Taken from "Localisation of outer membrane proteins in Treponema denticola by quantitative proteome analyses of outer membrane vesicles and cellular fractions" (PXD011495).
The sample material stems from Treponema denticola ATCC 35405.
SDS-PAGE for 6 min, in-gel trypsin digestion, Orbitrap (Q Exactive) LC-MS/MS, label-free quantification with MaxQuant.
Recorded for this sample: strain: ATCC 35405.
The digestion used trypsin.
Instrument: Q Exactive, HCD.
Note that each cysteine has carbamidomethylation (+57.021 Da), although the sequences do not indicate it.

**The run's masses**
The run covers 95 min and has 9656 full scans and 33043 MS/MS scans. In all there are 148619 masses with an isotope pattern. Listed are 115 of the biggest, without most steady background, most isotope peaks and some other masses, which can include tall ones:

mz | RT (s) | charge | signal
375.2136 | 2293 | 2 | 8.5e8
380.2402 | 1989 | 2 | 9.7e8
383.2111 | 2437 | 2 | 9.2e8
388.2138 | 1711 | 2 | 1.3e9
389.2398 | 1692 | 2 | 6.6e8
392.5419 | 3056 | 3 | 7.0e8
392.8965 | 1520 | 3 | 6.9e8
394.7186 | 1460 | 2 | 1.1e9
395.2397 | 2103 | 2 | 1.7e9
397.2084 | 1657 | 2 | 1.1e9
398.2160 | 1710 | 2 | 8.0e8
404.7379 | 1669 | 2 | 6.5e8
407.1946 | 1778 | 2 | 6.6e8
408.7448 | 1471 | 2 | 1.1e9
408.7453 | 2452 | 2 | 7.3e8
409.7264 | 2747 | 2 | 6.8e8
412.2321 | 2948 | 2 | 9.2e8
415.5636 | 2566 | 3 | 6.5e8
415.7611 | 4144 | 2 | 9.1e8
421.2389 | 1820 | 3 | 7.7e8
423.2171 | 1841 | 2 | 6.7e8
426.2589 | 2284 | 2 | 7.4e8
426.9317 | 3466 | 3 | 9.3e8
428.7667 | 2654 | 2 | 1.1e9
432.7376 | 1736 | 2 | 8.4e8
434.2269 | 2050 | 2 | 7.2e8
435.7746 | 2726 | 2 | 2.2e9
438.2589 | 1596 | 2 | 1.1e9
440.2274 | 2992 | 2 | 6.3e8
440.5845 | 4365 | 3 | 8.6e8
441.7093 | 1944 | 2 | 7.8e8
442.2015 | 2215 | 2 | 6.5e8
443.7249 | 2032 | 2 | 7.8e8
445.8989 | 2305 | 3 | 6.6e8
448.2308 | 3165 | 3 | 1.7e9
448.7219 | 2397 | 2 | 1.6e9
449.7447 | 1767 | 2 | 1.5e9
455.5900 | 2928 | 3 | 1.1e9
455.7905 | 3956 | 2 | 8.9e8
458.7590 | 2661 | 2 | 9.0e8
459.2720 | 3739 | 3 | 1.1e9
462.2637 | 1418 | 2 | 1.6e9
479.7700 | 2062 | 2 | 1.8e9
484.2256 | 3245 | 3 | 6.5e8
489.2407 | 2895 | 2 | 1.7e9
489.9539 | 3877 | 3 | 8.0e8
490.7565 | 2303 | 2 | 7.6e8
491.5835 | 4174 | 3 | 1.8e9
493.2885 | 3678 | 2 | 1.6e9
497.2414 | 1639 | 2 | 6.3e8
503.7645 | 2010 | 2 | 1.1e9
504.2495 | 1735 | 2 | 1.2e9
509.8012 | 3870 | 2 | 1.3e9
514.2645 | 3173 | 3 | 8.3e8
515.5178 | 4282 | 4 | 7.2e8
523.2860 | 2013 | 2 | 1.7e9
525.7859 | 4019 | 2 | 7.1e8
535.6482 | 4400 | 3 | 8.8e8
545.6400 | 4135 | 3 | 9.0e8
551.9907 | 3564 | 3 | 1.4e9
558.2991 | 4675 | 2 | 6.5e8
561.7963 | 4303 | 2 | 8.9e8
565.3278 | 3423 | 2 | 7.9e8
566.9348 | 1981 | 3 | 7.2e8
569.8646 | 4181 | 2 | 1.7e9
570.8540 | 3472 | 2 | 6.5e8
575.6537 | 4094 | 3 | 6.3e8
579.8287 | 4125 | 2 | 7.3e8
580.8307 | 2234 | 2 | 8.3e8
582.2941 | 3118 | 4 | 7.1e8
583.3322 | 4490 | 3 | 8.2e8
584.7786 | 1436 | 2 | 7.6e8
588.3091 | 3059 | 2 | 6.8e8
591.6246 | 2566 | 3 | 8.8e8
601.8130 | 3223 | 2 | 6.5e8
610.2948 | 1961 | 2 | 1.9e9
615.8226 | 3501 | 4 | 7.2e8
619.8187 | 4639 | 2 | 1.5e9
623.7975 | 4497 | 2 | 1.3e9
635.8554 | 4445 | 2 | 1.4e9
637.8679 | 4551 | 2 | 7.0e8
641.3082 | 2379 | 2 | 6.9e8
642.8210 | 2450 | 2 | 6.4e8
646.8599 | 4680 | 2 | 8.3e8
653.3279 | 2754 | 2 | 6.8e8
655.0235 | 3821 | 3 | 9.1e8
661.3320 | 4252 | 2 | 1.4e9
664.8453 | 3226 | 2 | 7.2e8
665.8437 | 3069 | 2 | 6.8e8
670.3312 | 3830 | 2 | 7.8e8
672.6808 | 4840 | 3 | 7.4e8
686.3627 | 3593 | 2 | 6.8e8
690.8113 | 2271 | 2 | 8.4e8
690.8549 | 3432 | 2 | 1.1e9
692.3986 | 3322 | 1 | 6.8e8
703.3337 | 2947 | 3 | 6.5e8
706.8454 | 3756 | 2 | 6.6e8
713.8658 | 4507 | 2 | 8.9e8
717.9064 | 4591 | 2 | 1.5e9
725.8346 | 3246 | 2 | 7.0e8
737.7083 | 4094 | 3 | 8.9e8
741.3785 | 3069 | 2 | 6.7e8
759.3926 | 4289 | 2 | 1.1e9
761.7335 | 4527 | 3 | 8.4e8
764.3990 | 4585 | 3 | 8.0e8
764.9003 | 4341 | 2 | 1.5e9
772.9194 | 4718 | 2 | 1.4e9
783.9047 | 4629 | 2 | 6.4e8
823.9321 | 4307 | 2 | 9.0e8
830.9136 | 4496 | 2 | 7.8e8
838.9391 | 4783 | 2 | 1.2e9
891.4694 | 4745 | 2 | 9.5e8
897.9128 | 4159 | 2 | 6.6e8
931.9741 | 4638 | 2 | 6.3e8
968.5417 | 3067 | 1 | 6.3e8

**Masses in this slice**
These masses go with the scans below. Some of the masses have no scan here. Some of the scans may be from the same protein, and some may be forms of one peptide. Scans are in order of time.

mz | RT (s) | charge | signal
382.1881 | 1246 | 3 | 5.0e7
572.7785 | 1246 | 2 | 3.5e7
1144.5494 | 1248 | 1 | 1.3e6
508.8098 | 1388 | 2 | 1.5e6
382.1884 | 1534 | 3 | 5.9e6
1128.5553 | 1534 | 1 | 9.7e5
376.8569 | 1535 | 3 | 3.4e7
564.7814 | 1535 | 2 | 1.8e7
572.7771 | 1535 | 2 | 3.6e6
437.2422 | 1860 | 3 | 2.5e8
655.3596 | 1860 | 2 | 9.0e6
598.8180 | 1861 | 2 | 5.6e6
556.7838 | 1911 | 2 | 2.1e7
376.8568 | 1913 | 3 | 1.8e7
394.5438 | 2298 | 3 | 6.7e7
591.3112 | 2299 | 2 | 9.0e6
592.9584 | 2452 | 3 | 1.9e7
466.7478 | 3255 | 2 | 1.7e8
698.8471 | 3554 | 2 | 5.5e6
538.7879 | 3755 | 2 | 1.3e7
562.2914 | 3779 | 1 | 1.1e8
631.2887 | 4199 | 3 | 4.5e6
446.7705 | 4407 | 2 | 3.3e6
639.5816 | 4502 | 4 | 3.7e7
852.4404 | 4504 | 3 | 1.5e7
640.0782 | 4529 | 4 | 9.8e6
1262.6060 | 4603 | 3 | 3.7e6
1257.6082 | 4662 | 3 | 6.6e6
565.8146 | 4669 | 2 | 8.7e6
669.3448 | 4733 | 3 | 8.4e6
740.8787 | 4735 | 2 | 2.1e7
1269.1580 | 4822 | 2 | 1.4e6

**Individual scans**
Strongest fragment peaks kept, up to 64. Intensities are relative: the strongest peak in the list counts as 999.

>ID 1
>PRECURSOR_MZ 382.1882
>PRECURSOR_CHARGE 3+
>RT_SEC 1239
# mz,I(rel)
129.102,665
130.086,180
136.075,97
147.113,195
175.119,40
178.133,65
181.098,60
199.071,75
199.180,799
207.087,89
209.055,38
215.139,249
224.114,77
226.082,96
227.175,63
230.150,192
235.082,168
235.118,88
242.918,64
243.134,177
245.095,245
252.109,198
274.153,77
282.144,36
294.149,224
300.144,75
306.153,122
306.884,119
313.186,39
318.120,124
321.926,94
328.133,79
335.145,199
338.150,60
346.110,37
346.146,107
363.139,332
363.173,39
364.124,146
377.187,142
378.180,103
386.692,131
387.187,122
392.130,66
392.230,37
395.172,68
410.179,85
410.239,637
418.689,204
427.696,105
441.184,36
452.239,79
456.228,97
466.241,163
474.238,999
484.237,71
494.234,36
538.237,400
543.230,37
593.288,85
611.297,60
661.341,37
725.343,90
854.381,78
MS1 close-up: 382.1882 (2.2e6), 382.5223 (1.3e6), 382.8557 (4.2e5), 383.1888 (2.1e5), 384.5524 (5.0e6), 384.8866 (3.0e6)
Annotated peaks:
- 147.113: y1 +K
- 294.149: y2 +M[Oxidation]
- 441.184: y3 +M[Oxidation]
- 538.237: y4 +P
- 338.150: y5++ +H
- 395.172: y6++ +N
- 227.175: b2 +LI
- 129.102: y1-H2O
- 130.086: y1-NH3
- 230.150: y2-CH4SO
- 377.187: y3-CH4SO
- 474.238: y4-CH4SO
- 611.297: y5-CH4SO
- 306.153: y5-CH4SO++
- 725.343: y6-CH4SO
- 363.173: y6-CH4SO++
- 854.381: y7-CH4SO
- 199.180: a2
- 392.130: internal PM[Oxidation]M[Oxidation]
- 494.234: internal IENH
Best candidate: LIENHPM[Oxidation]M[Oxidation]K
Estimated confidence: 0.99
Also possible: none found
Source protein: Glycine reductase complex protein GrdC (grdC, Q73R51)

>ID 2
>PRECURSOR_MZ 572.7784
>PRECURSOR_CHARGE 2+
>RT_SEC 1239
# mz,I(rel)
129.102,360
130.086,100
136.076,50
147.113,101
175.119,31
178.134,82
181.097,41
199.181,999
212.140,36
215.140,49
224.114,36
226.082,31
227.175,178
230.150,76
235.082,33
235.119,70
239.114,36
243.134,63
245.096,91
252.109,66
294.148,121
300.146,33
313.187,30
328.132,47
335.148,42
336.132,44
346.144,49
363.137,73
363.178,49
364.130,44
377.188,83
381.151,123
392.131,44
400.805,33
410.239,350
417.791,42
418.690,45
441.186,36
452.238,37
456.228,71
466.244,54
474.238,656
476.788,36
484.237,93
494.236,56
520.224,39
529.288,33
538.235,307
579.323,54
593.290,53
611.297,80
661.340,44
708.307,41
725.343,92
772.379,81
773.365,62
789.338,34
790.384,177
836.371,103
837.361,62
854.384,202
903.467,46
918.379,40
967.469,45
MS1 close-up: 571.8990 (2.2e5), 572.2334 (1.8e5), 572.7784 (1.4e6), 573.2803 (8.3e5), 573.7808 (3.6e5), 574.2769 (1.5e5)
Same neutral mass as scan 1, at another charge and at about the same time. Shared peaks include that scan's b2, y1, y2, y3 and y4.
Annotated peaks:
- 147.113: y1 +K
- 294.148: y2 +M[Oxidation]
- 441.186: y3 +M[Oxidation]
- 538.235: y4 +P
- 789.338: y6 +NH
- 918.379: y7 +E
- 227.175: b2 +LI
- 129.102: y1-H2O
- 130.086: y1-NH3
- 230.150: y2-CH4SO
- 377.188: y3-CH4SO
- 474.238: y4-CH4SO
- 520.224: y4-H2O
- 611.297: y5-CH4SO
- 725.343: y6-CH4SO
- 854.384: y7-CH4SO
- 967.469: y8-CH4SO
- 199.181: a2
- 381.151: internal ENH
- 392.131: internal PM[Oxidation]M[Oxidation]
- 494.236: internal IENH
Best candidate: LIENHPM[Oxidation]M[Oxidation]K
Estimated confidence: 0.99
Also possible: none found
Source protein: Glycine reductase complex protein GrdC (grdC, Q73R51)

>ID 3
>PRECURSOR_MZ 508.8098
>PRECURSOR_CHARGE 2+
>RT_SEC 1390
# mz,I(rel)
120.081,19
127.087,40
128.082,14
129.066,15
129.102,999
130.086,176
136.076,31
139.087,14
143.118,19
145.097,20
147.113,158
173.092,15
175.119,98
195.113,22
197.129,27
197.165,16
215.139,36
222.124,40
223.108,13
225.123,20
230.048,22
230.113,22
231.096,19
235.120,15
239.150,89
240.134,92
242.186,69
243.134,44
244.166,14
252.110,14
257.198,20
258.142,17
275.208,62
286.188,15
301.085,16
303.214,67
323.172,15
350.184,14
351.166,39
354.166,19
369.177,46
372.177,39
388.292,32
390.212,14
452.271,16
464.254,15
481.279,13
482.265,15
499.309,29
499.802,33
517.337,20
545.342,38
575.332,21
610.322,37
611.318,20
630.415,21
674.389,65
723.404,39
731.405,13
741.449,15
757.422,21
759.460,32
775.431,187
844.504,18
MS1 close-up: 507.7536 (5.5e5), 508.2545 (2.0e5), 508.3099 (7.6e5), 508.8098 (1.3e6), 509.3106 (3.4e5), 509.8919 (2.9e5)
Annotated peaks:
- 175.119: y1 +R
- 303.214: y2 +K
- 545.342: y4 +LE
- 674.389: y5 +E
- 775.431: y6 +T
- 452.271: y7++ +K
- 242.186: b2 +LK
- 286.188: y2-NH3
- 757.422: y6-H2O
- 499.802: precursor-H2O++
Best candidate: LKTELEKR
Estimated confidence: 0.95
Also possible: none found
Source protein: Ribonucleoside-diphosphate reductase (nrdA, Q73QV2)
Probably mixed in: QKELELKK/2 at m/z 508.31, with y1 147.113, y2 275.208, y3 388.292, y4 517.337, y5 630.415, y6 759.460

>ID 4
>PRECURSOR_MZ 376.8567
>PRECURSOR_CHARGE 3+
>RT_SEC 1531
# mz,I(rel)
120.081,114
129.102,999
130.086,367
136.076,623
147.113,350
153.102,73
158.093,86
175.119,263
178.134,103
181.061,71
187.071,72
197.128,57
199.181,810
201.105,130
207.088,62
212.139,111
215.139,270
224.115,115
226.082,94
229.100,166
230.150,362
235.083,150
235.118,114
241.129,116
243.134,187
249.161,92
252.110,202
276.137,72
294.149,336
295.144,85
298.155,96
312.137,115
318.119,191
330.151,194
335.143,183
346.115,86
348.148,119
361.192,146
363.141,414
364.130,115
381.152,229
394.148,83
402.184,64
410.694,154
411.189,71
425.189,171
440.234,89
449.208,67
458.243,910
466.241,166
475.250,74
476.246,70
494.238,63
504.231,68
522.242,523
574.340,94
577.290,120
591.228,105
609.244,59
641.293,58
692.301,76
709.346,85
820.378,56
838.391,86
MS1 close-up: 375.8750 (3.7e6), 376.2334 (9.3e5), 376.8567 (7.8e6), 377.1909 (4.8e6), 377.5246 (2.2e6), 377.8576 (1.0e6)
Compared with scan 2, this peptide measures about 15.99 Da lighter. The peaks in common include scan 2's y1 and y2. Moved by the same mass: scan 2's y3 to 425.189, y4 to 522.242.
Annotated peaks:
- 147.113: y1 +K
- 294.149: y2 +M[Oxidation]
- 425.189: y3 +M
- 522.242: y4 +P
- 330.151: y5++ +H
- 129.102: y1-H2O
- 130.086: y1-NH3
- 230.150: y2-CH4SO
- 276.137: y2-H2O
- 361.192: y3-CH4SO
- 458.243: y4-CH4SO
- 504.231: y4-H2O
- 298.155: y5-CH4SO++
- 709.346: y6-CH4SO
- 838.391: y7-CH4SO
- 199.181: a2
- 363.141: internal ENH-H2O
- 381.152: internal ENH
- 494.238: internal IENH
Best candidate: LIENHPMM[Oxidation]K
Estimated confidence: 0.98
Also possible: none found
Source protein: Glycine reductase complex protein GrdC (grdC, Q73R51)

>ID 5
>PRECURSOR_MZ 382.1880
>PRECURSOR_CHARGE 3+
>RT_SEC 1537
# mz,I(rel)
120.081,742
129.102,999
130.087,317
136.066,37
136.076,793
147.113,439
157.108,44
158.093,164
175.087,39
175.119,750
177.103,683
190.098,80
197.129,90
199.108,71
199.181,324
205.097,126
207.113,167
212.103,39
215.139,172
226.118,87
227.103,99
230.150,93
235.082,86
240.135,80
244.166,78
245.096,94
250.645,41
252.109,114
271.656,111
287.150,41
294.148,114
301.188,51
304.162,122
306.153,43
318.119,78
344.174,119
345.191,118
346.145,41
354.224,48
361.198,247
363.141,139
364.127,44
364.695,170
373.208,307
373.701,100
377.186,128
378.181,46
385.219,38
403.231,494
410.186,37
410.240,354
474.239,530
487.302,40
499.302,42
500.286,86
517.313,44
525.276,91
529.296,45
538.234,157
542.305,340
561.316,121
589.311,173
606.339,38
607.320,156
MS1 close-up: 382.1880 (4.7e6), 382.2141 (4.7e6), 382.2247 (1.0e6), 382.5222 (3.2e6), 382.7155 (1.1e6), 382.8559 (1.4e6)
Same neutral mass as scan 2, at another charge, but 5 min later. Recurring here: scan 2's y1, y2 and y4.
Annotated peaks:
- 147.113: y1 +K
- 294.148: y2 +M[Oxidation]
- 538.234: y4 +PM[Oxidation]
- 607.320: b5
- 304.162: b5++
- 129.102: y1-H2O
- 130.087: y1-NH3
- 230.150: y2-CH4SO
- 377.186: y3-CH4SO
- 474.239: y4-CH4SO
- 589.311: b5-H2O
- 344.174: b6-NH3++
- 199.181: a2
Best candidate: LIENHPM[Oxidation]M[Oxidation]K
Estimated confidence: 0.90
Also possible: none found
Source protein: Glycine reductase complex protein GrdC (grdC, Q73R51)

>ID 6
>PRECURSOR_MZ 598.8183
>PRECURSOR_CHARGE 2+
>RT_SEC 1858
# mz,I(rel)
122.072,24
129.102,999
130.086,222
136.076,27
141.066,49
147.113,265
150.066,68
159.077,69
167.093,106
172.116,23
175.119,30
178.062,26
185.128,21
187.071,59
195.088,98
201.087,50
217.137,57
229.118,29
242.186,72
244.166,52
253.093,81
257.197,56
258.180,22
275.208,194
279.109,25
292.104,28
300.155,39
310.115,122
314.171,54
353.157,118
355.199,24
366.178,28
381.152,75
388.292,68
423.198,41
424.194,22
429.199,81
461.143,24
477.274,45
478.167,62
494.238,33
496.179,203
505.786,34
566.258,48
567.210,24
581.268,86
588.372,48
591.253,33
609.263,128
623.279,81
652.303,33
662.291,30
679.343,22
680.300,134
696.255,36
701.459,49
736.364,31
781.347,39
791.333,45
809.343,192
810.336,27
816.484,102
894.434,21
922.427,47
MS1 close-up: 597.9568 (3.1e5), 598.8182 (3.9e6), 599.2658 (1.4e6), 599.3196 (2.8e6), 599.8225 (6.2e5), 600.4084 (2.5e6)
Annotated peaks:
- 147.113: y1 +K
- 275.208: y2 +K
- 388.292: y3 +I
- 588.372: y5 +AE
- 701.459: y6 +I
- 816.484: y7 +D
- 477.274: y8++ +H
- 505.786: y9++ +G
- 187.071: b2 +GE
- 381.152: b4 +GH
- 496.179: b5 +D
- 609.263: b6 +I
- 680.300: b7 +A
- 809.343: b8 +E
- 922.427: b9 +I
- 129.102: y1-H2O
- 130.086: y1-NH3
- 257.197: y2-H2O
- 258.180: y2-NH3
- 478.167: b5-H2O
- 591.253: b6-H2O
- 662.291: b7-H2O
- 791.333: b8-H2O
- 159.077: a2
- 353.157: a4
- 581.268: a6
- 652.303: a7
- 781.347: a8
- 894.434: a9
- 167.093: internal GH-CO
- 185.128: internal IA
- 195.088: internal GH
- 201.087: internal AE
- 229.118: internal DI
- 242.186: internal IK
- 253.093: internal HD
- 300.155: internal DIA
- 310.115: internal GHD
- 314.171: internal IAE
- 366.178: internal HDI
- 423.198: internal GHDI
- 429.199: internal DIAE
Best candidate: GEGHDIAEIKK
Estimated confidence: 0.99
Also possible: none found
Source protein: Glycine reductase complex protein GrdC (grdC, Q73R51)

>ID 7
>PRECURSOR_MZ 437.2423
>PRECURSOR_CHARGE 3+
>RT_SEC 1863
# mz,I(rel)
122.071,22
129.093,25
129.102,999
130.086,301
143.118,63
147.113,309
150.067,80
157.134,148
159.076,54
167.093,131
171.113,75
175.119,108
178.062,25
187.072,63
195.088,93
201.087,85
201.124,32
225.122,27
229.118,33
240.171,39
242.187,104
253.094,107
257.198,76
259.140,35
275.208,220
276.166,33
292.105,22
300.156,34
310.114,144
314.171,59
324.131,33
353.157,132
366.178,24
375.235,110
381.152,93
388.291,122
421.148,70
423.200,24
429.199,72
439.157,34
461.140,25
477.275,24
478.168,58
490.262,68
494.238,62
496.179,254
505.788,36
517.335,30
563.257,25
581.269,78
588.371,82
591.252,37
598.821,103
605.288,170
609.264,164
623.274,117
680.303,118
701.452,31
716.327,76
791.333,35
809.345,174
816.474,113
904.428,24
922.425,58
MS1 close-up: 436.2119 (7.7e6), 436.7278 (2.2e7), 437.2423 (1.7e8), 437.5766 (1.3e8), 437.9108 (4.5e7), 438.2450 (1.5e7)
Relative to scan 6, the neutral mass is about 113.08 Da heavier. The two peak together, so the shorter may have broken off the longer in the ion source. Shared peaks include scan 6's y1, y2, y3, y5, y6, y7, y8++ and y9++. Moved by the same mass: scan 6's b2 to 300.156 (b3 here), b4 to 494.238 (b5 here), b5 to 609.264 (b6 here), b8 to 922.425 (b9 here).
Annotated peaks:
- 147.113: y1 +K
- 275.208: y2 +K
- 388.291: y3 +I
- 517.335: y4 +E
- 588.371: y5 +A
- 701.452: y6 +I
- 816.474: y7 +D
- 477.275: y8++ +H
- 505.788: y9++ +G
- 598.821: y11++ +GE
- 171.113: b2 +LG
- 300.156: b3 +E
- 494.238: b5 +GH
- 609.264: b6 +D
- 922.425: b9 +IAE
- 129.102: y1-H2O
- 130.086: y1-NH3
- 257.198: y2-H2O
- 591.252: b6-H2O
- 904.428: b9-H2O
- 143.118: a2
- 581.269: a6
- 310.114: internal GHD
- 314.171: internal IAE
- 324.131: internal EGH
- 366.178: internal HDI
- 381.152: internal GEGH
- 423.200: internal GHDI
- 429.199: internal DIAE
- 439.157: internal EGHD
Best candidate: LGEGHDIAEIKK
Estimated confidence: 0.99
Also possible: none found
Source protein: Glycine reductase complex protein GrdC (grdC, Q73R51)

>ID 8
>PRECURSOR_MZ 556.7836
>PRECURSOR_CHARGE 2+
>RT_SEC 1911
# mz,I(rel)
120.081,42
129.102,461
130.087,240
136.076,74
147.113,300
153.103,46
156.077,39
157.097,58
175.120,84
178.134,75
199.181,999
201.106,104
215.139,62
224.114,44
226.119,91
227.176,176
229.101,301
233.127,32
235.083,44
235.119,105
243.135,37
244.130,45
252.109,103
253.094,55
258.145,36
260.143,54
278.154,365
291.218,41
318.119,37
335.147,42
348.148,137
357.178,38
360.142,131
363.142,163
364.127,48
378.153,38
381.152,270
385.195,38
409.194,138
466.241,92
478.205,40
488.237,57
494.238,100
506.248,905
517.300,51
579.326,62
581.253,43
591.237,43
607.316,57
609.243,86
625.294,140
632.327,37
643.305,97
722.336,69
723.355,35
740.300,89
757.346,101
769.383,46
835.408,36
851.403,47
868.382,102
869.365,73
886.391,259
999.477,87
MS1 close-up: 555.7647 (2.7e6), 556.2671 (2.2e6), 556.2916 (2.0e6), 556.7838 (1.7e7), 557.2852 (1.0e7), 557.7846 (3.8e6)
Compared with scan 4, this peptide measures about 16.00 Da lighter. Shared peaks include scan 4's y1. Shifted by that mass: scan 4's y2 to 278.154, y3 to 409.194, y4 to 506.248.
Annotated peaks:
- 147.113: y1 +K
- 278.154: y2 +M
- 409.194: y3 +M
- 506.248: y4 +P
- 643.305: y5 +H
- 757.346: y6 +N
- 886.391: y7 +E
- 999.477: y8 +I
- 227.176: b2 +LI
- 607.316: b5 +ENH
- 835.408: b7 +PM
- 129.102: y1-H2O
- 130.087: y1-NH3
- 260.143: y2-H2O
- 488.237: y4-H2O
- 868.382: y7-H2O
- 869.365: y7-NH3
- 199.181: a2
- 579.326: a5
- 201.106: internal PM-CO
- 215.139: internal IE-CO
- 224.114: internal NH-CO
- 229.101: internal PM
- 235.119: internal HP
- 243.135: internal IE
- 252.109: internal NH
- 357.178: internal IEN
- 360.142: internal PMM
- 363.142: internal ENH-H2O
- 381.152: internal ENH
- 478.205: internal ENHP
- 494.238: internal IENH
Best candidate: LIENHPMMK
Estimated confidence: 0.99
Also possible: none found
Source protein: Glycine reductase complex protein GrdC (grdC, Q73R51)

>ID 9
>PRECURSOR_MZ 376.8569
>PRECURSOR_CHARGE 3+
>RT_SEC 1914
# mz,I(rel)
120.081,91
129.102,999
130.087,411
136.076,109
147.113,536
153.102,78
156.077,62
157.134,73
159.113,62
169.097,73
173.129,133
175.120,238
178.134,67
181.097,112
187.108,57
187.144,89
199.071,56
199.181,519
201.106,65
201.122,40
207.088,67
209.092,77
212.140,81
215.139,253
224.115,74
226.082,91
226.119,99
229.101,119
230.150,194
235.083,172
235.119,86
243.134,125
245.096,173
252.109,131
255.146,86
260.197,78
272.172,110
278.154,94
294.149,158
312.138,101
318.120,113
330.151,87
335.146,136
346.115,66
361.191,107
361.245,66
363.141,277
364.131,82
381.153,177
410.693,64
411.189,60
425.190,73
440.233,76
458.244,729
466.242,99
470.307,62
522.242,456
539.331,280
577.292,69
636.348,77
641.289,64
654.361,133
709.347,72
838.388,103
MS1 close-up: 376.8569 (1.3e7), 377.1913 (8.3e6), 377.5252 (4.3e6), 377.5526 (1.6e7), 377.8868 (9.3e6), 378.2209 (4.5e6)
The same precursor as scan 4, but 6 min later. The peaks in common include scan 4's y1, y2, y3, y4 and y5++.
Annotated peaks:
- 147.113: y1 +K
- 294.149: y2 +M[Oxidation]
- 425.190: y3 +M
- 522.242: y4 +P
- 330.151: y5++ +H
- 129.102: y1-H2O
- 130.087: y1-NH3
- 230.150: y2-CH4SO
- 361.191: y3-CH4SO
- 458.244: y4-CH4SO
- 709.347: y6-CH4SO
- 838.388: y7-CH4SO
- 199.181: a2
- 363.141: internal ENH-H2O
- 381.153: internal ENH
Best candidate: LIENHPMM[Oxidation]K
Estimated confidence: 0.70
Also possible: LIENHPM[Oxidation]MK, 0.30
Same sequence; the site is what is uncertain.
Source protein: Glycine reductase complex protein GrdC (grdC, Q73R51)

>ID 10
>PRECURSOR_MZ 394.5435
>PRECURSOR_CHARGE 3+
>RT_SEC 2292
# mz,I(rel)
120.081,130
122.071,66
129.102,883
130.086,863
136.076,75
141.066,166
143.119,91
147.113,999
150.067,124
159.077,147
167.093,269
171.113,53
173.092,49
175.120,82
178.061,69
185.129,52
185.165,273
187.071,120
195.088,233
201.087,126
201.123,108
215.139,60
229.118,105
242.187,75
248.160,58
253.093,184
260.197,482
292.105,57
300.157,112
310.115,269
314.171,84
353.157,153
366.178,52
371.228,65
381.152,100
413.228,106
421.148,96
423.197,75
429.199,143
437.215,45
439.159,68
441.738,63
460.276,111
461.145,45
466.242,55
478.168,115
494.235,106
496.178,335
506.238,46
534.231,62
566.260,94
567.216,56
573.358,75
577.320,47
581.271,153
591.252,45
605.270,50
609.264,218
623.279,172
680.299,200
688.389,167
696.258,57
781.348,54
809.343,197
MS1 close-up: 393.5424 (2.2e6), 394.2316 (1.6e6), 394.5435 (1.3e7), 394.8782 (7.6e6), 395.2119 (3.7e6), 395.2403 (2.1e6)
Relative to scan 7, this peptide measures about 128.10 Da lighter. Shared peaks include that scan's b2, b3, b5, b6 and y1. Moved by the same mass, divided by the ion's charge: scan 7's y3 to 260.197 (y2 here), y5 to 460.276 (y4 here), y6 to 573.358 (y5 here), y7 to 688.389 (y6 here), y8++ to 413.228 (y7++ here).
Annotated peaks:
- 147.113: y1 +K
- 260.197: y2 +I
- 460.276: y4 +AE
- 573.358: y5 +I
- 688.389: y6 +D
- 413.228: y7++ +H
- 441.738: y8++ +G
- 171.113: b2 +LG
- 300.157: b3 +E
- 494.235: b5 +GH
- 609.264: b6 +D
- 129.102: y1-H2O
- 130.086: y1-NH3
- 242.187: y2-H2O
- 371.228: y3-H2O
- 591.252: b6-H2O
- 143.119: a2
- 466.242: a5
- 581.271: a6
- 310.115: internal GHD
- 314.171: internal IAE
- 366.178: internal HDI
- 381.152: internal GEGH
- 423.197: internal GHDI
- 429.199: internal DIAE
- 437.215: internal HDIA
- 439.159: internal EGHD
Best candidate: LGEGHDIAEIK
Estimated confidence: 0.99
Also possible: none found
Source protein: Glycine reductase complex protein GrdC (grdC, Q73R51)

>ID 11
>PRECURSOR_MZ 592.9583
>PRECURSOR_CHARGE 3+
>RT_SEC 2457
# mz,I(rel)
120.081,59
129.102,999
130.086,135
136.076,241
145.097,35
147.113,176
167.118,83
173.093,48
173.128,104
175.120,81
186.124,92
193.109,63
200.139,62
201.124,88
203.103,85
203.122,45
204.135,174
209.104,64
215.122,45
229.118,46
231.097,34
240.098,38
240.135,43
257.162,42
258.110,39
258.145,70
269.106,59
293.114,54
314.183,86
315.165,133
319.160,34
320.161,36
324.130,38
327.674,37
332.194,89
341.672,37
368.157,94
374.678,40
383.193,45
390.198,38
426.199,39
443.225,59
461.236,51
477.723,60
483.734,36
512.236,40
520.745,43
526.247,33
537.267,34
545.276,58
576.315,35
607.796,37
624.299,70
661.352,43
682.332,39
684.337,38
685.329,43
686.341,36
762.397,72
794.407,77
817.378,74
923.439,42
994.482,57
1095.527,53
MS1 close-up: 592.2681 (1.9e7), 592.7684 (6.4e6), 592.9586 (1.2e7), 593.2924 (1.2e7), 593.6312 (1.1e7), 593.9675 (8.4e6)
Annotated peaks:
- 147.113: y1 +K
- 204.135: y2 +G
- 332.194: y3 +Q
- 461.236: y4 +E
- 624.299: y5 +Y
- 794.407: y7 +GL
- 923.439: y8 +E
- 994.482: y9 +A
- 1095.527: y10 +T
- 545.276: b5
- 682.332: b6 +H
- 341.672: b6++
- 520.745: b10++
- 129.102: y1-H2O
- 130.086: y1-NH3
- 186.124: y2-H2O
- 314.183: y3-H2O
- 315.165: y3-NH3
- 443.225: y4-H2O
- 607.796: y11-H2O++
- 383.193: b7-H2O++
- 512.236: b10-NH3++
- 240.098: internal AEG-H2O
- 258.110: internal AEG
- 324.130: internal DAH
- 136.076: Y immonium
Best candidate: KMVDAHTAEGLYEQGK
Estimated confidence: 0.99
Also possible: none found
Source protein: Glycine reductase complex protein GrdC (grdC, Q73R51)

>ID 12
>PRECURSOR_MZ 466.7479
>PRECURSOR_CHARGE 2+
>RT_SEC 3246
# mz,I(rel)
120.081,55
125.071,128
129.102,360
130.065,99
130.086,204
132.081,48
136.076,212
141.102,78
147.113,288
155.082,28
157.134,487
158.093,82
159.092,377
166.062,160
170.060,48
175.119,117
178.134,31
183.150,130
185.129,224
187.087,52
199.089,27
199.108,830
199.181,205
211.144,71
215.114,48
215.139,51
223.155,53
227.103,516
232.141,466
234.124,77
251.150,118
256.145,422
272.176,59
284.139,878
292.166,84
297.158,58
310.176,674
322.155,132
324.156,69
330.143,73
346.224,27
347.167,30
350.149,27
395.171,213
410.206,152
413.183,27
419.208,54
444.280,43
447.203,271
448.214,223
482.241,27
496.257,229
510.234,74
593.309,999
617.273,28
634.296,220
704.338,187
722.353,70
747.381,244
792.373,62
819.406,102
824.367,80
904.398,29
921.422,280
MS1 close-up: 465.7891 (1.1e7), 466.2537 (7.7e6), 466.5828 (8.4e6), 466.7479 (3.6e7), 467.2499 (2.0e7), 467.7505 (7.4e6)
Annotated peaks:
- 147.113: y1 +K
- 310.176: y2 +Y
- 496.257: y3 +W
- 593.309: y4 +P
- 297.158: y4++
- 722.353: y5 +E
- 819.406: y6 +P
- 410.206: y6++
- 211.144: b2 +LP
- 129.102: y1-H2O
- 130.086: y1-NH3
- 292.166: y2-H2O
- 704.338: y5-H2O
- 183.150: a2
- 324.156: internal PEP
- 395.171: internal EPW-H2O
- 413.183: internal EPW
- 447.203: internal PWY
- 510.234: internal PEPW
- 136.076: Y immonium
- 159.092: W immonium
Best candidate: LPEPWYK
Estimated confidence: 0.98
Also possible: none found
Source protein: Glycine reductase complex protein GrdC (grdC, Q73R51)

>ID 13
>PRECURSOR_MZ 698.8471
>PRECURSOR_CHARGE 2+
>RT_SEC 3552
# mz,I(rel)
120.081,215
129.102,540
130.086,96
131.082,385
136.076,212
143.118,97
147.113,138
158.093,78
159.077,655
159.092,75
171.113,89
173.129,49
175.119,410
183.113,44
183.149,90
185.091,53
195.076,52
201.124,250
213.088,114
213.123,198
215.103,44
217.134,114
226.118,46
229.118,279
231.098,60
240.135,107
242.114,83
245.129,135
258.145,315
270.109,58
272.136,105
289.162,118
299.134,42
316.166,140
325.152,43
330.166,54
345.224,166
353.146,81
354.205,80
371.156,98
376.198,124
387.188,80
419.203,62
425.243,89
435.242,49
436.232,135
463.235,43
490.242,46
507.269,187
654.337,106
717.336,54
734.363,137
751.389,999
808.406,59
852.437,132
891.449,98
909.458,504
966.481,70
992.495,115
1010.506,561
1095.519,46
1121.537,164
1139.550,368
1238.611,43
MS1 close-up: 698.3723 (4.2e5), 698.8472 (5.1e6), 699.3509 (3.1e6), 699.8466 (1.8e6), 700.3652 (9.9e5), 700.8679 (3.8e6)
Annotated peaks:
- 175.119: y1 +R
- 289.162: y2 +N
- 436.232: y3 +F
- 507.269: y4 +A
- 654.337: y5 +F
- 751.389: y6 +P
- 376.198: y6++
- 852.437: y7 +T
- 909.458: y8 +G
- 1010.506: y9 +T
- 1139.550: y10 +E
- 1238.611: y11 +V
- 159.077: b2 +SA
- 258.145: b3 +V
- 387.188: b4 +E
- 158.093: y1-NH3
- 272.136: y2-NH3
- 419.203: y3-NH3
- 490.242: y4-NH3
- 734.363: y6-NH3
- 891.449: y8-H2O
- 992.495: y9-H2O
- 1121.537: y10-H2O
- 240.135: b3-H2O
- 131.082: a2
- 143.118: internal AV-CO
- 171.113: internal AV
- 201.124: internal VE-CO
- 213.088: internal ET-H2O
- 217.134: internal PF-CO
- 229.118: internal VE
- 231.098: internal ET
- 245.129: internal PF
- 316.166: internal PFA
- 330.166: internal VET
- 463.235: internal PFAF
- 120.081: F immonium
Best candidate: SAVETGTPFAFNR
Estimated confidence: 0.99
Also possible: none found
Source protein: Ribonucleoside-diphosphate reductase (nrdA, Q73QV2)

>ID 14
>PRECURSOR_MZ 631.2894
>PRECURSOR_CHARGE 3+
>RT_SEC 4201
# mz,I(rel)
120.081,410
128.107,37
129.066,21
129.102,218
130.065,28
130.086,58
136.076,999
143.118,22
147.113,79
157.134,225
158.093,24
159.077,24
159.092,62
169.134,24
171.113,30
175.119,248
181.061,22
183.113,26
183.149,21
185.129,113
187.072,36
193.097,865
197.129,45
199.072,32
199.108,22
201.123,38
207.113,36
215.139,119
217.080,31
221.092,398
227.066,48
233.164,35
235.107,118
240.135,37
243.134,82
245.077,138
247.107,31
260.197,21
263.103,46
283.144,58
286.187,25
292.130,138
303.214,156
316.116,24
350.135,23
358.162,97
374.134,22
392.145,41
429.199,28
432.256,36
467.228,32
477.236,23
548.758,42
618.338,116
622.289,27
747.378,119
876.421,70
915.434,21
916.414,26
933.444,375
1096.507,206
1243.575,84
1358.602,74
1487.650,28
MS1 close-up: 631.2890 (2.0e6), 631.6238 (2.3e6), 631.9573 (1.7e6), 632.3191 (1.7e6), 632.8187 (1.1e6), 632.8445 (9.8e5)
Annotated peaks:
- 175.119: y1 +R
- 303.214: y2 +K
- 432.256: y3 +E
- 618.338: y4 +W
- 747.378: y5 +E
- 876.421: y6 +E
- 933.444: y7 +G
- 467.228: y7++
- 1096.507: y8 +Y
- 548.758: y8++
- 1243.575: y9 +F
- 622.289: y9++
- 1358.602: y10 +D
- 1487.650: y11 +E
- 221.092: b2 +GY
- 292.130: b3 +A
- 158.093: y1-NH3
- 286.187: y2-NH3
- 915.434: y7-H2O
- 916.414: y7-NH3
- 193.097: a2
- 157.134: internal AL-CO
- 159.077: internal GE-CO
- 185.129: internal AL
- 187.072: internal GE
- 207.113: internal YA-CO
- 215.139: internal LE-CO
- 217.080: internal ED-CO
- 227.066: internal ED-H2O
- 235.107: internal YA
- 243.134: internal LE
- 245.077: internal ED
- 263.103: internal DF
- 316.116: internal GEE
- 350.135: internal YGE
- 358.162: internal LED
- 374.134: internal EDF-H2O
- 392.145: internal EDF
- 429.199: internal ALED
- 477.236: internal YALE
- 120.081: F immonium
- 136.076: Y immonium
- 159.092: W immonium
Best candidate: GYALEDFYGEEWEKR
Estimated confidence: 0.99
Also possible: none found
Source protein: Ribonucleoside-diphosphate reductase (nrdA, Q73QV2)

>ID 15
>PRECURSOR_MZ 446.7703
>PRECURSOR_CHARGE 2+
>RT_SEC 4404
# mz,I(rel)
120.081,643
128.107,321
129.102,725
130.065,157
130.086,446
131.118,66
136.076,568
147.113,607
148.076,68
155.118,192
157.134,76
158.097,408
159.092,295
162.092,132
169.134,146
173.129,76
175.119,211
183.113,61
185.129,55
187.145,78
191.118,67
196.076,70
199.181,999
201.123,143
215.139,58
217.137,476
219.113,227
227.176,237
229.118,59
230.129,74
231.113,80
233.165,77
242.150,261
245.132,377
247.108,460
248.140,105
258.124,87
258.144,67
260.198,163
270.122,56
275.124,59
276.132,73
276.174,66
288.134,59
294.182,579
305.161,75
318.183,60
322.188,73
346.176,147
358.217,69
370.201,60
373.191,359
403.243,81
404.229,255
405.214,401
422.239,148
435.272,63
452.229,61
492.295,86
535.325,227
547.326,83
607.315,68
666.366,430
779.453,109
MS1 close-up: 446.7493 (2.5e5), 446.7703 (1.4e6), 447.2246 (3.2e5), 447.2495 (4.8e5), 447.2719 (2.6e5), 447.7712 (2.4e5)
Annotated peaks:
- 147.113: y1 +K
- 294.182: y2 +F
- 422.239: y3 +Q
- 535.325: y4 +L
- 666.366: y5 +M
- 779.453: y6 +L
- 227.176: b2 +LL
- 358.217: b3 +M
- 129.102: y1-H2O
- 130.086: y1-NH3
- 404.229: y3-H2O
- 405.214: y3-NH3
- 199.181: a2
- 373.191: internal MLQ
- 120.081: F immonium
Best candidate: LLMLQFK
Estimated confidence: 0.99
Also possible: none found
Source protein: Ribonucleoside-diphosphate reductase (nrdA, Q73QV2)

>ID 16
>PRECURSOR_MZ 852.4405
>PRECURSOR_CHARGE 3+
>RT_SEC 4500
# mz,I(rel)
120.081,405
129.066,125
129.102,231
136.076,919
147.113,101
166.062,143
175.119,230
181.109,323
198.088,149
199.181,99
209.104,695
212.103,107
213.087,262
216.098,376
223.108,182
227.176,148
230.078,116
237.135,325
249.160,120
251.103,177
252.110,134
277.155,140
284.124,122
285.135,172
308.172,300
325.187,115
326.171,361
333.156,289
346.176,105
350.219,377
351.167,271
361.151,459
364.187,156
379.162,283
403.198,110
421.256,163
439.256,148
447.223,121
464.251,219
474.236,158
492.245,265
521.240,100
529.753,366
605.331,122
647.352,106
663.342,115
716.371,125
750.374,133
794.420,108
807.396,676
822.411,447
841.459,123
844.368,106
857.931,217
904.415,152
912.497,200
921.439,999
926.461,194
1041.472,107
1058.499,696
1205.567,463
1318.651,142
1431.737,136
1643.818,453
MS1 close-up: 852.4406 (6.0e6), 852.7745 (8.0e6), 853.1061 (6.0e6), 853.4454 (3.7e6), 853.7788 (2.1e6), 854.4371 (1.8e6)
Annotated peaks:
- 175.119: y1 +R
- 663.342: y6
- 750.374: y7 +S
- 807.396: y8 +G
- 921.439: y9 +N
- 1058.499: y10 +H
- 529.753: y10++
- 1205.567: y11 +F
- 1318.651: y12 +L
- 1431.737: y13 +L
- 716.371: y13++
- 1643.818: y15 +PD
- 822.411: y15++
- 857.931: y16++ +A
- 926.461: y17++ +H
- 129.066: b2 +GA
- 216.098: b3 +S
- 379.162: b4 +Y
- 492.245: b5 +I
- 605.331: b6 +L
- 841.459: b8 +VH
- 912.497: b9 +A
- 904.415: y9-NH3
- 1041.472: y10-NH3
- 521.240: y10-NH3++
- 198.088: b3-H2O
- 361.151: b4-H2O
- 474.236: b5-H2O
- 351.167: a4
- 464.251: a5
- 181.109: internal HA-CO
- 199.181: internal IL-CO
- 209.104: internal HA
- 213.087: internal PD
- 223.108: internal SY-CO
- 227.176: internal IL
- 237.135: internal VH
- 249.160: internal YI-CO
- 251.103: internal SY
- 252.110: internal HN
- 277.155: internal YI
- 284.124: internal APD
- 285.135: internal FH
- 308.172: internal VHA
- 326.171: internal PDL
- 346.176: internal SYI-H2O
- 350.219: internal LVH
- 364.187: internal SYI
- 421.256: internal LVHA
- 439.256: internal PDLL
- 120.081: F immonium
- 136.076: Y immonium
Best candidate: GASYILVHAPDLLFHNGSTQTGTR
Estimated confidence: 0.99
Also possible: none found
Source protein: Glycine reductase complex protein GrdC (grdC, Q73R51)

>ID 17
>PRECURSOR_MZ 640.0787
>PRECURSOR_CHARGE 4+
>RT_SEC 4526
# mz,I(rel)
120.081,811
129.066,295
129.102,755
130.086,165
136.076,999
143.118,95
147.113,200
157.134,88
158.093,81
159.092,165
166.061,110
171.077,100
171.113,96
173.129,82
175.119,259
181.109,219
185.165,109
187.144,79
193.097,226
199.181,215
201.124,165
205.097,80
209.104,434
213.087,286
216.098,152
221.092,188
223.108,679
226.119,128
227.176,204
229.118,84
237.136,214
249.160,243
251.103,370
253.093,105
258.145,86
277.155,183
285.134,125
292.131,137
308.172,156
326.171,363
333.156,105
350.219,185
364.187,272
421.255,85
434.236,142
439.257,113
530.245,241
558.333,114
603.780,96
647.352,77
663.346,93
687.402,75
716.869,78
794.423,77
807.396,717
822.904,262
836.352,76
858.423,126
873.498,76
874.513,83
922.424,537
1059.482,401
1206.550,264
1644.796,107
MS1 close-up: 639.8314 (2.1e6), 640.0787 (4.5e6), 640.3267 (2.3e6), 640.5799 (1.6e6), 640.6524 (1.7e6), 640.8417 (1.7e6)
Annotated peaks:
- 175.119: y1 +R
- 434.236: y4 +TGT
- 663.346: y6 +TQ
- 807.396: y8 +GS
- 922.424: y9 +N[Deamidated]
- 1059.482: y10 +H
- 530.245: y10++
- 1206.550: y11 +F
- 603.780: y11++
- 716.869: y13++ +LL
- 1644.796: y15 +PD
- 822.904: y15++
- 858.423: y16++ +A
- 129.066: b2 +GA
- 216.098: b3 +S
- 158.093: y1-NH3
- 181.109: internal HA-CO
- 199.181: internal IL-CO
- 201.124: internal DL-CO
- 209.104: internal HA
- 213.087: internal PD
- 223.108: internal SY-CO
- 227.176: internal IL
- 229.118: internal DL
- 237.136: internal VH
- 249.160: internal YI-CO
- 251.103: internal SY
- 253.093: internal HN[Deamidated]
- 277.155: internal YI
- 285.134: internal FH
- 308.172: internal VHA
- 326.171: internal PDL
- 350.219: internal LVH
- 364.187: internal SYI
- 421.255: internal LVHA
- 439.257: internal PDLL
- 120.081: F immonium
- 136.076: Y immonium
Best candidate: GASYILVHAPDLLFHN[Deamidated]GSTQTGTR via the M+1 peak
Estimated confidence: 0.75
Also possible: something else, 0.25
Source protein: Glycine reductase complex protein GrdC (grdC, Q73R51), if the peptide is right

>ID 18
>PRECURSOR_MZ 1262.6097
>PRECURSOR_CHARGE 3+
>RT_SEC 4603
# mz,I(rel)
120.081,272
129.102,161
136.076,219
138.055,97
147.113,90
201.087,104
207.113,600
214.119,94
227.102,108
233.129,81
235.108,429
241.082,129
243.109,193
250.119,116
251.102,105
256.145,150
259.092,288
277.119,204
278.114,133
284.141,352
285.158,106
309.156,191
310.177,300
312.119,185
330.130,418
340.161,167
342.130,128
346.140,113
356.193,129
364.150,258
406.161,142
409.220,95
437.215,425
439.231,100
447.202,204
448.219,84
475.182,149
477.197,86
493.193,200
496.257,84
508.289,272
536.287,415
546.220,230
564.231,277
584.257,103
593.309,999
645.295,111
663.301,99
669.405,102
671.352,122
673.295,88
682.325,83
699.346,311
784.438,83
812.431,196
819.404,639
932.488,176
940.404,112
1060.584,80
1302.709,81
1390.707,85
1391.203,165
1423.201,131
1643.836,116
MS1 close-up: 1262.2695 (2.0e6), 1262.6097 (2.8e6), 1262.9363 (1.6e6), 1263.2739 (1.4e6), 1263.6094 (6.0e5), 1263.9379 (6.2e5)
Annotated peaks:
- 147.113: y1 +K
- 310.177: y2 +Y
- 496.257: y3 +W
- 593.309: y4 +P
- 819.404: y6 +PE
- 932.488: y7 +L
- 1060.584: y8 +K
- 1302.709: y10 +LE
- 1643.836: y13 +PED
- 235.108: b2 +SF
- 364.150: b3 +E
- 493.193: b4 +E
- 564.231: b5 +A
- 663.301: b6 +V
- 940.404: b8 +NY
- 129.102: y1-H2O
- 346.140: b3-H2O
- 475.182: b4-H2O
- 546.220: b5-H2O
- 645.295: b6-H2O
- 207.113: a2
- 201.087: internal EA
- 214.119: internal VN
- 227.102: internal PE
- 241.082: internal EE-H2O
- 243.109: internal NQ
- 250.119: internal NY-CO
- 256.145: internal PW-CO
- 259.092: internal EE
- 277.119: internal FE
- 278.114: internal NY
- 284.141: internal PW
- 285.158: internal AVN
- 309.156: internal PPN
- 312.119: internal EEA-H2O
- 330.130: internal EEA
- 340.161: internal PNQ
- 342.130: internal PED
- 406.161: internal FEE
- 437.215: internal PPNQ
- 439.231: internal PNQV
- 447.202: internal PWY
- 448.219: internal AVNY
- 477.197: internal FEEA
- 536.287: internal PPNQV
- 584.257: internal PEDLE
- 673.295: internal PEPWY
- 699.346: internal PPNQVY
- 120.081: F immonium
- 136.076: Y immonium
Best candidate: SFEEAVNYPPNQVYIGNM[Oxidation]APEDLEKLPEPWYK via the M+2 peak
Estimated confidence: 0.45
Also possible: SFEEAVNYPPNQVYIGN[Deamidated]M[Oxidation]APEDLEKLPEPWYK via the M+1 peak, 0.20; SFEEAVNYPPN[Deamidated]QVYIGNM[Oxidation]APEDLEKLPEPWYK via the M+1 peak, 0.20; SFEEAVNYPPNQ[Deamidated]VYIGNM[Oxidation]APEDLEKLPEPWYK via the M+1 peak, 0.05
Deamidation and a 13C precursor both add about 1 Da.
Source protein: Glycine reductase complex protein GrdC (grdC, Q73R51)

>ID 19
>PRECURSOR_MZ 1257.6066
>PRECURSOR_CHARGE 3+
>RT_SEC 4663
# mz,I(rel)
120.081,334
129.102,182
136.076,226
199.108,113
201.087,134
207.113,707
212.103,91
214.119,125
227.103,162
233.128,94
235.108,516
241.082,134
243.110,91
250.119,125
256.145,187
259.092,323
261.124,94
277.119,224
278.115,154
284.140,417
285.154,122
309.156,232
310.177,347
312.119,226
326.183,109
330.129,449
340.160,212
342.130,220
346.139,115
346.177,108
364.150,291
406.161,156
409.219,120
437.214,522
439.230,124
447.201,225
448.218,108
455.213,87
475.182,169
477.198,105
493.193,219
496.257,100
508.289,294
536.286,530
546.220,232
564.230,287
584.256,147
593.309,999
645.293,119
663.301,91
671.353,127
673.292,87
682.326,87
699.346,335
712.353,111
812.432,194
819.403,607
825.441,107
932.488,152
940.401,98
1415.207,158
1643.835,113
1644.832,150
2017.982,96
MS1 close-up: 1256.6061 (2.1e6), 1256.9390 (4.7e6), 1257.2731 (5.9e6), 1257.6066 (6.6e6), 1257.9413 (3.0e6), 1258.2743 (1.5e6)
Annotated peaks:
- 310.177: y2 +YK
- 496.257: y3 +W
- 593.309: y4 +P
- 819.403: y6 +PE
- 932.488: y7 +L
- 1643.835: y13
- 1415.207: y24++
- 235.108: b2 +SF
- 364.150: b3 +E
- 493.193: b4 +E
- 564.230: b5 +A
- 663.301: b6 +V
- 940.401: b8 +NY
- 129.102: y1-H2O
- 346.139: b3-H2O
- 475.182: b4-H2O
- 546.220: b5-H2O
- 645.293: b6-H2O
- 207.113: a2
- 199.108: internal PE-CO
- 201.087: internal EA
- 212.103: internal PN
- 214.119: internal VN
- 227.103: internal PE
- 233.128: internal YP-CO
- 241.082: internal EE-H2O
- 243.110: internal NQ
- 250.119: internal NY-CO
- 256.145: internal PW-CO
- 259.092: internal EE
- 261.124: internal YP
- 277.119: internal FE
- 278.115: internal NY
- 284.140: internal PW
- 285.154: internal AVN
- 309.156: internal PPN
- 312.119: internal EEA-H2O
- 330.129: internal EEA
- 340.160: internal PNQ
- 342.130: internal PED
- 406.161: internal FEE
- 437.214: internal PPNQ
- 439.230: internal PNQV
- 447.201: internal PWY
- 448.218: internal AVNY
- 455.213: internal PEDL
- 477.198: internal FEEA
- 536.286: internal PPNQV
- 584.256: internal PEDLE
- 699.346: internal PPNQVY
- 712.353: internal PEDLEK
- 120.081: F immonium
- 136.076: Y immonium
- 1644.832: y13 isotope
Best candidate: SFEEAVNYPPNQVYIGN[Deamidated]MAPEDLEKLPEPWYK via the M+2 peak
Estimated confidence: 0.50
Also possible: SFEEAVNYPPNQVYIGNMAPEDLEKLPEPWYK via the M+3 peak, 0.20; SFEEAVNYPPN[Deamidated]QVYIGNMAPEDLEKLPEPWYK via the M+2 peak, 0.15; something else, 0.15
Deamidation and a 13C precursor both add about 1 Da.
Source protein: Glycine reductase complex protein GrdC (grdC, Q73R51)

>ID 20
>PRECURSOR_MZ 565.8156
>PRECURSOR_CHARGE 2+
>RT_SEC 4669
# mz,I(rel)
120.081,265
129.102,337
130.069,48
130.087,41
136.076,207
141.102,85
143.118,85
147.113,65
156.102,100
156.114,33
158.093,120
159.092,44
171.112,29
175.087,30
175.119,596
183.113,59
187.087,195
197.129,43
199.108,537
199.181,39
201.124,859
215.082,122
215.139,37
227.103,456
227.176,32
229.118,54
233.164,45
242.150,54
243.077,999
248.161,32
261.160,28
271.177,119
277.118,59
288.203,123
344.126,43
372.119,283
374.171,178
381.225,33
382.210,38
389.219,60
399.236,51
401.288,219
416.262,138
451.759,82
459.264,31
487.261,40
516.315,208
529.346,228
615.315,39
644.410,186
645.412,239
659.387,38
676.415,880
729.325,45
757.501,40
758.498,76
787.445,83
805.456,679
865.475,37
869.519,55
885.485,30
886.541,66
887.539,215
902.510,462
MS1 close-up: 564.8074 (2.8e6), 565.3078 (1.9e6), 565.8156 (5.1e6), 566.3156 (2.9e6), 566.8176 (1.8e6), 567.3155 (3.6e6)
Annotated peaks:
- 175.119: y1 +R
- 288.203: y2 +L
- 416.262: y3 +Q
- 529.346: y4 +L
- 676.415: y5 +F
- 805.456: y6 +E
- 902.510: y7 +P
- 451.759: y7++
- 229.118: b2 +DI
- 158.093: y1-NH3
- 271.177: y2-NH3
- 399.236: y3-NH3
- 659.387: y5-NH3
- 787.445: y6-H2O
- 885.485: y7-NH3
- 201.124: a2
- 199.108: internal PE-CO
- 227.103: internal PE
- 233.164: internal FL-CO
- 242.150: internal LQ
- 261.160: internal FL
- 277.118: internal EF
- 374.171: internal PEF
- 389.219: internal FLQ
- 615.315: internal PEFLQ
- 120.081: F immonium
Best candidate: DIPEFLQLR
Estimated confidence: 0.99
Also possible: none found
Source protein: Ribonucleoside-diphosphate reductase (nrdA, Q73QV2)

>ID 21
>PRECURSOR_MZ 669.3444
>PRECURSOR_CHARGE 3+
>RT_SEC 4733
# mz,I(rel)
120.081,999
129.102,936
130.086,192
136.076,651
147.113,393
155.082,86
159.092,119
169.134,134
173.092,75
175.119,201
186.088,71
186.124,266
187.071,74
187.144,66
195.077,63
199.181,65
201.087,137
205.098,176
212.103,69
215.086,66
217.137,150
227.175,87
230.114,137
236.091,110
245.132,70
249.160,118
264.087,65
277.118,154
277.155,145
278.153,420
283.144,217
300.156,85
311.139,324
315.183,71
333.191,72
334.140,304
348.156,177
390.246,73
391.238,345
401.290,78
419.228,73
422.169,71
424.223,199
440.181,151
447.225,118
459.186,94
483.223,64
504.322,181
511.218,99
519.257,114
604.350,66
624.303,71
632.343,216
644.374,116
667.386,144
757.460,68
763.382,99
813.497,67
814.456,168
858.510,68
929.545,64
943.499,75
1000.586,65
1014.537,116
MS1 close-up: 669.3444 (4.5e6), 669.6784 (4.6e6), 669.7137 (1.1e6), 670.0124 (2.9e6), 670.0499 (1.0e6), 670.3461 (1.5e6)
Annotated peaks:
- 147.113: y1 +K
- 278.153: y2 +M
- 391.238: y3 +L
- 504.322: y4 +I
- 667.386: y5 +Y
- 814.456: y6 +F
- 943.499: y7 +E
- 1014.537: y8 +A
- 186.124: b2 +GK
- 333.191: b3 +F
- 519.257: b5 +GE
- 632.343: b6 +I
- 763.382: b7 +M
- 129.102: y1-H2O
- 130.086: y1-NH3
- 315.183: b3-H2O
- 604.350: a6
- 173.092: internal AE-CO
- 187.071: internal GE
- 199.181: internal IL-CO
- 201.087: internal AE
- 205.098: internal FG
- 212.103: internal TQ-H2O
- 217.137: internal IM-CO
- 227.175: internal IL
- 230.114: internal TQ
- 245.132: internal IM
- 249.160: internal YI-CO
- 277.118: internal EF
- 277.155: internal YI
- 283.144: internal FY-CO
- 300.156: internal GEI
- 311.139: internal FY
- 334.140: internal FGE
- 348.156: internal AEF
- 422.169: internal EFY-H2O
- 424.223: internal FYI
- 440.181: internal EFY
- 447.225: internal FGEI
- 511.218: internal AEFY
- 120.081: F immonium
- 136.076: Y immonium
Best candidate: GKFGEIMTQAEFYILMK
Estimated confidence: 0.99
Also possible: none found
Source protein: Glycine reductase complex protein GrdC (grdC, Q73R51)

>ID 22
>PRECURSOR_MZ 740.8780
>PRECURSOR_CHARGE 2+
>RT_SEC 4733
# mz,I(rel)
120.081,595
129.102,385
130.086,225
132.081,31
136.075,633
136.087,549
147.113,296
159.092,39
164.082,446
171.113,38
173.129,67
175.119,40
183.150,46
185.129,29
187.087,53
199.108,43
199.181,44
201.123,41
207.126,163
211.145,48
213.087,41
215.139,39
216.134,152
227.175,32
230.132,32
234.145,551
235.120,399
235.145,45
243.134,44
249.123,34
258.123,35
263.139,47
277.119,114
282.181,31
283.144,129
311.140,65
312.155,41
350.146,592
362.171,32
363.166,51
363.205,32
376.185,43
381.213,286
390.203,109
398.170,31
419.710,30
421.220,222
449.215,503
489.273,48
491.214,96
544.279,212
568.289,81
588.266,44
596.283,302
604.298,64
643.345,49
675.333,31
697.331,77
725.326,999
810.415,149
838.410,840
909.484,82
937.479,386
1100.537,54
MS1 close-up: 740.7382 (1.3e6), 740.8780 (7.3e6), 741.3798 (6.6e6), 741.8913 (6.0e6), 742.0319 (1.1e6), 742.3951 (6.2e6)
Annotated peaks:
- 147.113: y1 +K
- 234.145: y2 +S
- 381.213: y3 +F
- 544.279: y4 +Y
- 643.345: y5 +V
- 164.082: b1 +[Delta:H(2)C(2)]-H
- 235.120: b2 +A
- 350.146: b3 +D
- 449.215: b4 +V
- 596.283: b5 +F
- 725.326: b6 +E
- 363.166: b6++
- 838.410: b7 +L
- 419.710: b7++
- 937.479: b8 +V
- 1100.537: b9 +Y
- 129.102: y1-H2O
- 130.086: y1-NH3
- 216.134: y2-H2O
- 363.205: y3-H2O
- 136.087: a1
- 207.126: a2
- 421.220: a4
- 568.289: a5
- 697.331: a6
- 810.415: a7
- 909.484: a8
- 215.139: internal EL-CO
- 235.145: internal VY-CO
- 243.134: internal EL
- 249.123: internal FE-CO
- 263.139: internal VY
- 277.119: internal FE
- 283.144: internal YF-CO
- 311.140: internal YF
- 362.171: internal DVF
- 376.185: internal VFE
- 390.203: internal FEL
- 398.170: internal YFS
- 489.273: internal VFEL
- 491.214: internal DVFE
- 120.081: F immonium
- 136.075: Y immonium
Best candidate: [Delta:H(2)C(2)]-HADVFELVYFSK
Estimated confidence: 0.85
Also possible: something else, 0.15
Source protein: Glycine reductase complex protein GrdC (grdC, Q73R51)

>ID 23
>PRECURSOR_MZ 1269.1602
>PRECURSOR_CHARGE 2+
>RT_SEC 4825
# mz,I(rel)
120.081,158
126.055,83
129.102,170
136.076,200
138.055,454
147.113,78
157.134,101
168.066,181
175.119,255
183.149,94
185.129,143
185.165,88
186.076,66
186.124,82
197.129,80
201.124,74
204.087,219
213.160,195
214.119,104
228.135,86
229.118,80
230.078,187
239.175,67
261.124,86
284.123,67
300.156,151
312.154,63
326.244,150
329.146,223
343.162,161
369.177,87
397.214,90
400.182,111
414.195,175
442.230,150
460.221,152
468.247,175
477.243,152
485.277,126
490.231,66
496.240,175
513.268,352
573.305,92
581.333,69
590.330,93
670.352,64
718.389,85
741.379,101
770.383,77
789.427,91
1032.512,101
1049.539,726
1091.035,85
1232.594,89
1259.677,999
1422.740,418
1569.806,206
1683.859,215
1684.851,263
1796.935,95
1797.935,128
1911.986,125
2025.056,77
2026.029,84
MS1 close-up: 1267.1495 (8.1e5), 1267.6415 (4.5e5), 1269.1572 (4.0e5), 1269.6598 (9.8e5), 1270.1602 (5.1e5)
Annotated peaks:
- 175.119: y1 +R
- 477.243: y4 +TNS
- 590.330: y5 +I
- 718.389: y6 +Q
- 789.427: y7 +A
- 1049.539: y9 +PY
- 1259.677: y11 +PI
- 1422.740: y12 +Y
- 1569.806: y13 +F
- 1683.859: y14 +N
- 1796.935: y15 +L
- 2025.056: y17 +ID
- 185.129: b2 +AL
- 300.156: b3 +D
- 414.195: b4 +N
- 513.268: b5 +V
- 741.379: b7 +ID
- 460.221: y4-NH3
- 573.305: y5-NH3
- 1032.512: y9-NH3
- 496.240: b5-NH3
- 157.134: a2
- 185.165: internal VI-CO
- 186.124: internal NV-CO
- 201.124: internal LD-CO
- 213.160: internal VI
- 214.119: internal NV
- 228.135: internal LN
- 229.118: internal LD
- 230.078: internal DN
- 261.124: internal YP
- 329.146: internal DNV
- 343.162: internal LDN
- 442.230: internal LDNV
- 490.231: internal DLNF
- 120.081: F immonium
- 136.076: Y immonium
- 1684.851: y14 isotope
- 1797.935: y15 isotope
Best candidate: ALDNVIDLNFYPIPYAQITNSR
Estimated confidence: 0.99
Also possible: none found
Source protein: Ribonucleoside-diphosphate reductase (nrdA, Q73QV2)

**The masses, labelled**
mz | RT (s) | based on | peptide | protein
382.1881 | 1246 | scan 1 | LIENHPM[Oxidation]M[Oxidation]K | grdC
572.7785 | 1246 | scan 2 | LIENHPM[Oxidation]M[Oxidation]K | grdC
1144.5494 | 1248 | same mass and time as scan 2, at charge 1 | LIENHPM[Oxidation]M[Oxidation]K | grdC
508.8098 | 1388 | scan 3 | LKTELEKR | nrdA
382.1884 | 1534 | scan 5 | LIENHPM[Oxidation]M[Oxidation]K | grdC
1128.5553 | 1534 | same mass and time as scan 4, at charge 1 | LIENHPMM[Oxidation]K | grdC
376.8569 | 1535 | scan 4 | LIENHPMM[Oxidation]K | grdC
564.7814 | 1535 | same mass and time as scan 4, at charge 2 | LIENHPMM[Oxidation]K | grdC
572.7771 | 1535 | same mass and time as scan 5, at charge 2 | LIENHPM[Oxidation]M[Oxidation]K | grdC
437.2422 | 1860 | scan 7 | LGEGHDIAEIKK | grdC
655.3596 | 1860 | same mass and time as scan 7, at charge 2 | LGEGHDIAEIKK | grdC
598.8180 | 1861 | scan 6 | GEGHDIAEIKK | grdC
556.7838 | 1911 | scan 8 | LIENHPMMK | grdC
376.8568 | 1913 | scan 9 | LIENHPMM[Oxidation]K (site uncertain) | grdC
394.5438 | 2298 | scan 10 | LGEGHDIAEIK | grdC
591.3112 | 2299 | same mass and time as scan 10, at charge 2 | LGEGHDIAEIK | grdC
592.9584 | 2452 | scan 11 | KMVDAHTAEGLYEQGK | grdC
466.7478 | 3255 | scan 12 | LPEPWYK | grdC
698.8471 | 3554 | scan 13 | SAVETGTPFAFNR | nrdA
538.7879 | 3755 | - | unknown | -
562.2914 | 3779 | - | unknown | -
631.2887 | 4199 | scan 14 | GYALEDFYGEEWEKR | nrdA
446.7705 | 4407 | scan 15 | LLMLQFK | nrdA
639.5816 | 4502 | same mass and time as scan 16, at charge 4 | GASYILVHAPDLLFHNGSTQTGTR | grdC
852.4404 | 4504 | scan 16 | GASYILVHAPDLLFHNGSTQTGTR | grdC
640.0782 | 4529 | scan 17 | GASYILVHAPDLLFHN[Deamidated]GSTQTGTR via the M+1 peak (uncertain) | grdC, if the peptide is right
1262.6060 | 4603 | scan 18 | SFEEAVNYPPNQVYIGNM[Oxidation]APEDLEKLPEPWYK via the M+2 peak (uncertain) | grdC
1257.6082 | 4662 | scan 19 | SFEEAVNYPPNQVYIGN[Deamidated]MAPEDLEKLPEPWYK via the M+2 peak (uncertain) | grdC
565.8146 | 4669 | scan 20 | DIPEFLQLR | nrdA
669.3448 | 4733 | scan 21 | GKFGEIMTQAEFYILMK | grdC
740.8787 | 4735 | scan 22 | [Delta:H(2)C(2)]-HADVFELVYFSK | grdC
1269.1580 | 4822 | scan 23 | ALDNVIDLNFYPIPYAQITNSR | nrdA

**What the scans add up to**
- Scans 1, 2, 4, 5, 6, 7, 8, 9, 10, 11, 12, 16, 18, 19, 21 and 22: 10 peptides of Glycine reductase complex protein GrdC (grdC, Q73R51). These scans cover residues 8-31, 49-80, 89-117, 126-134 and 140-166 of its 512 residues. Scan 17 may belong here too.
- Scans 3, 13, 14, 15, 20 and 23: 6 peptides of Ribonucleoside-diphosphate reductase (nrdA, Q73QV2). These scans cover residues 177-183, 186-193, 406-414, 462-476, 503-515 and 602-623 of its 845 residues.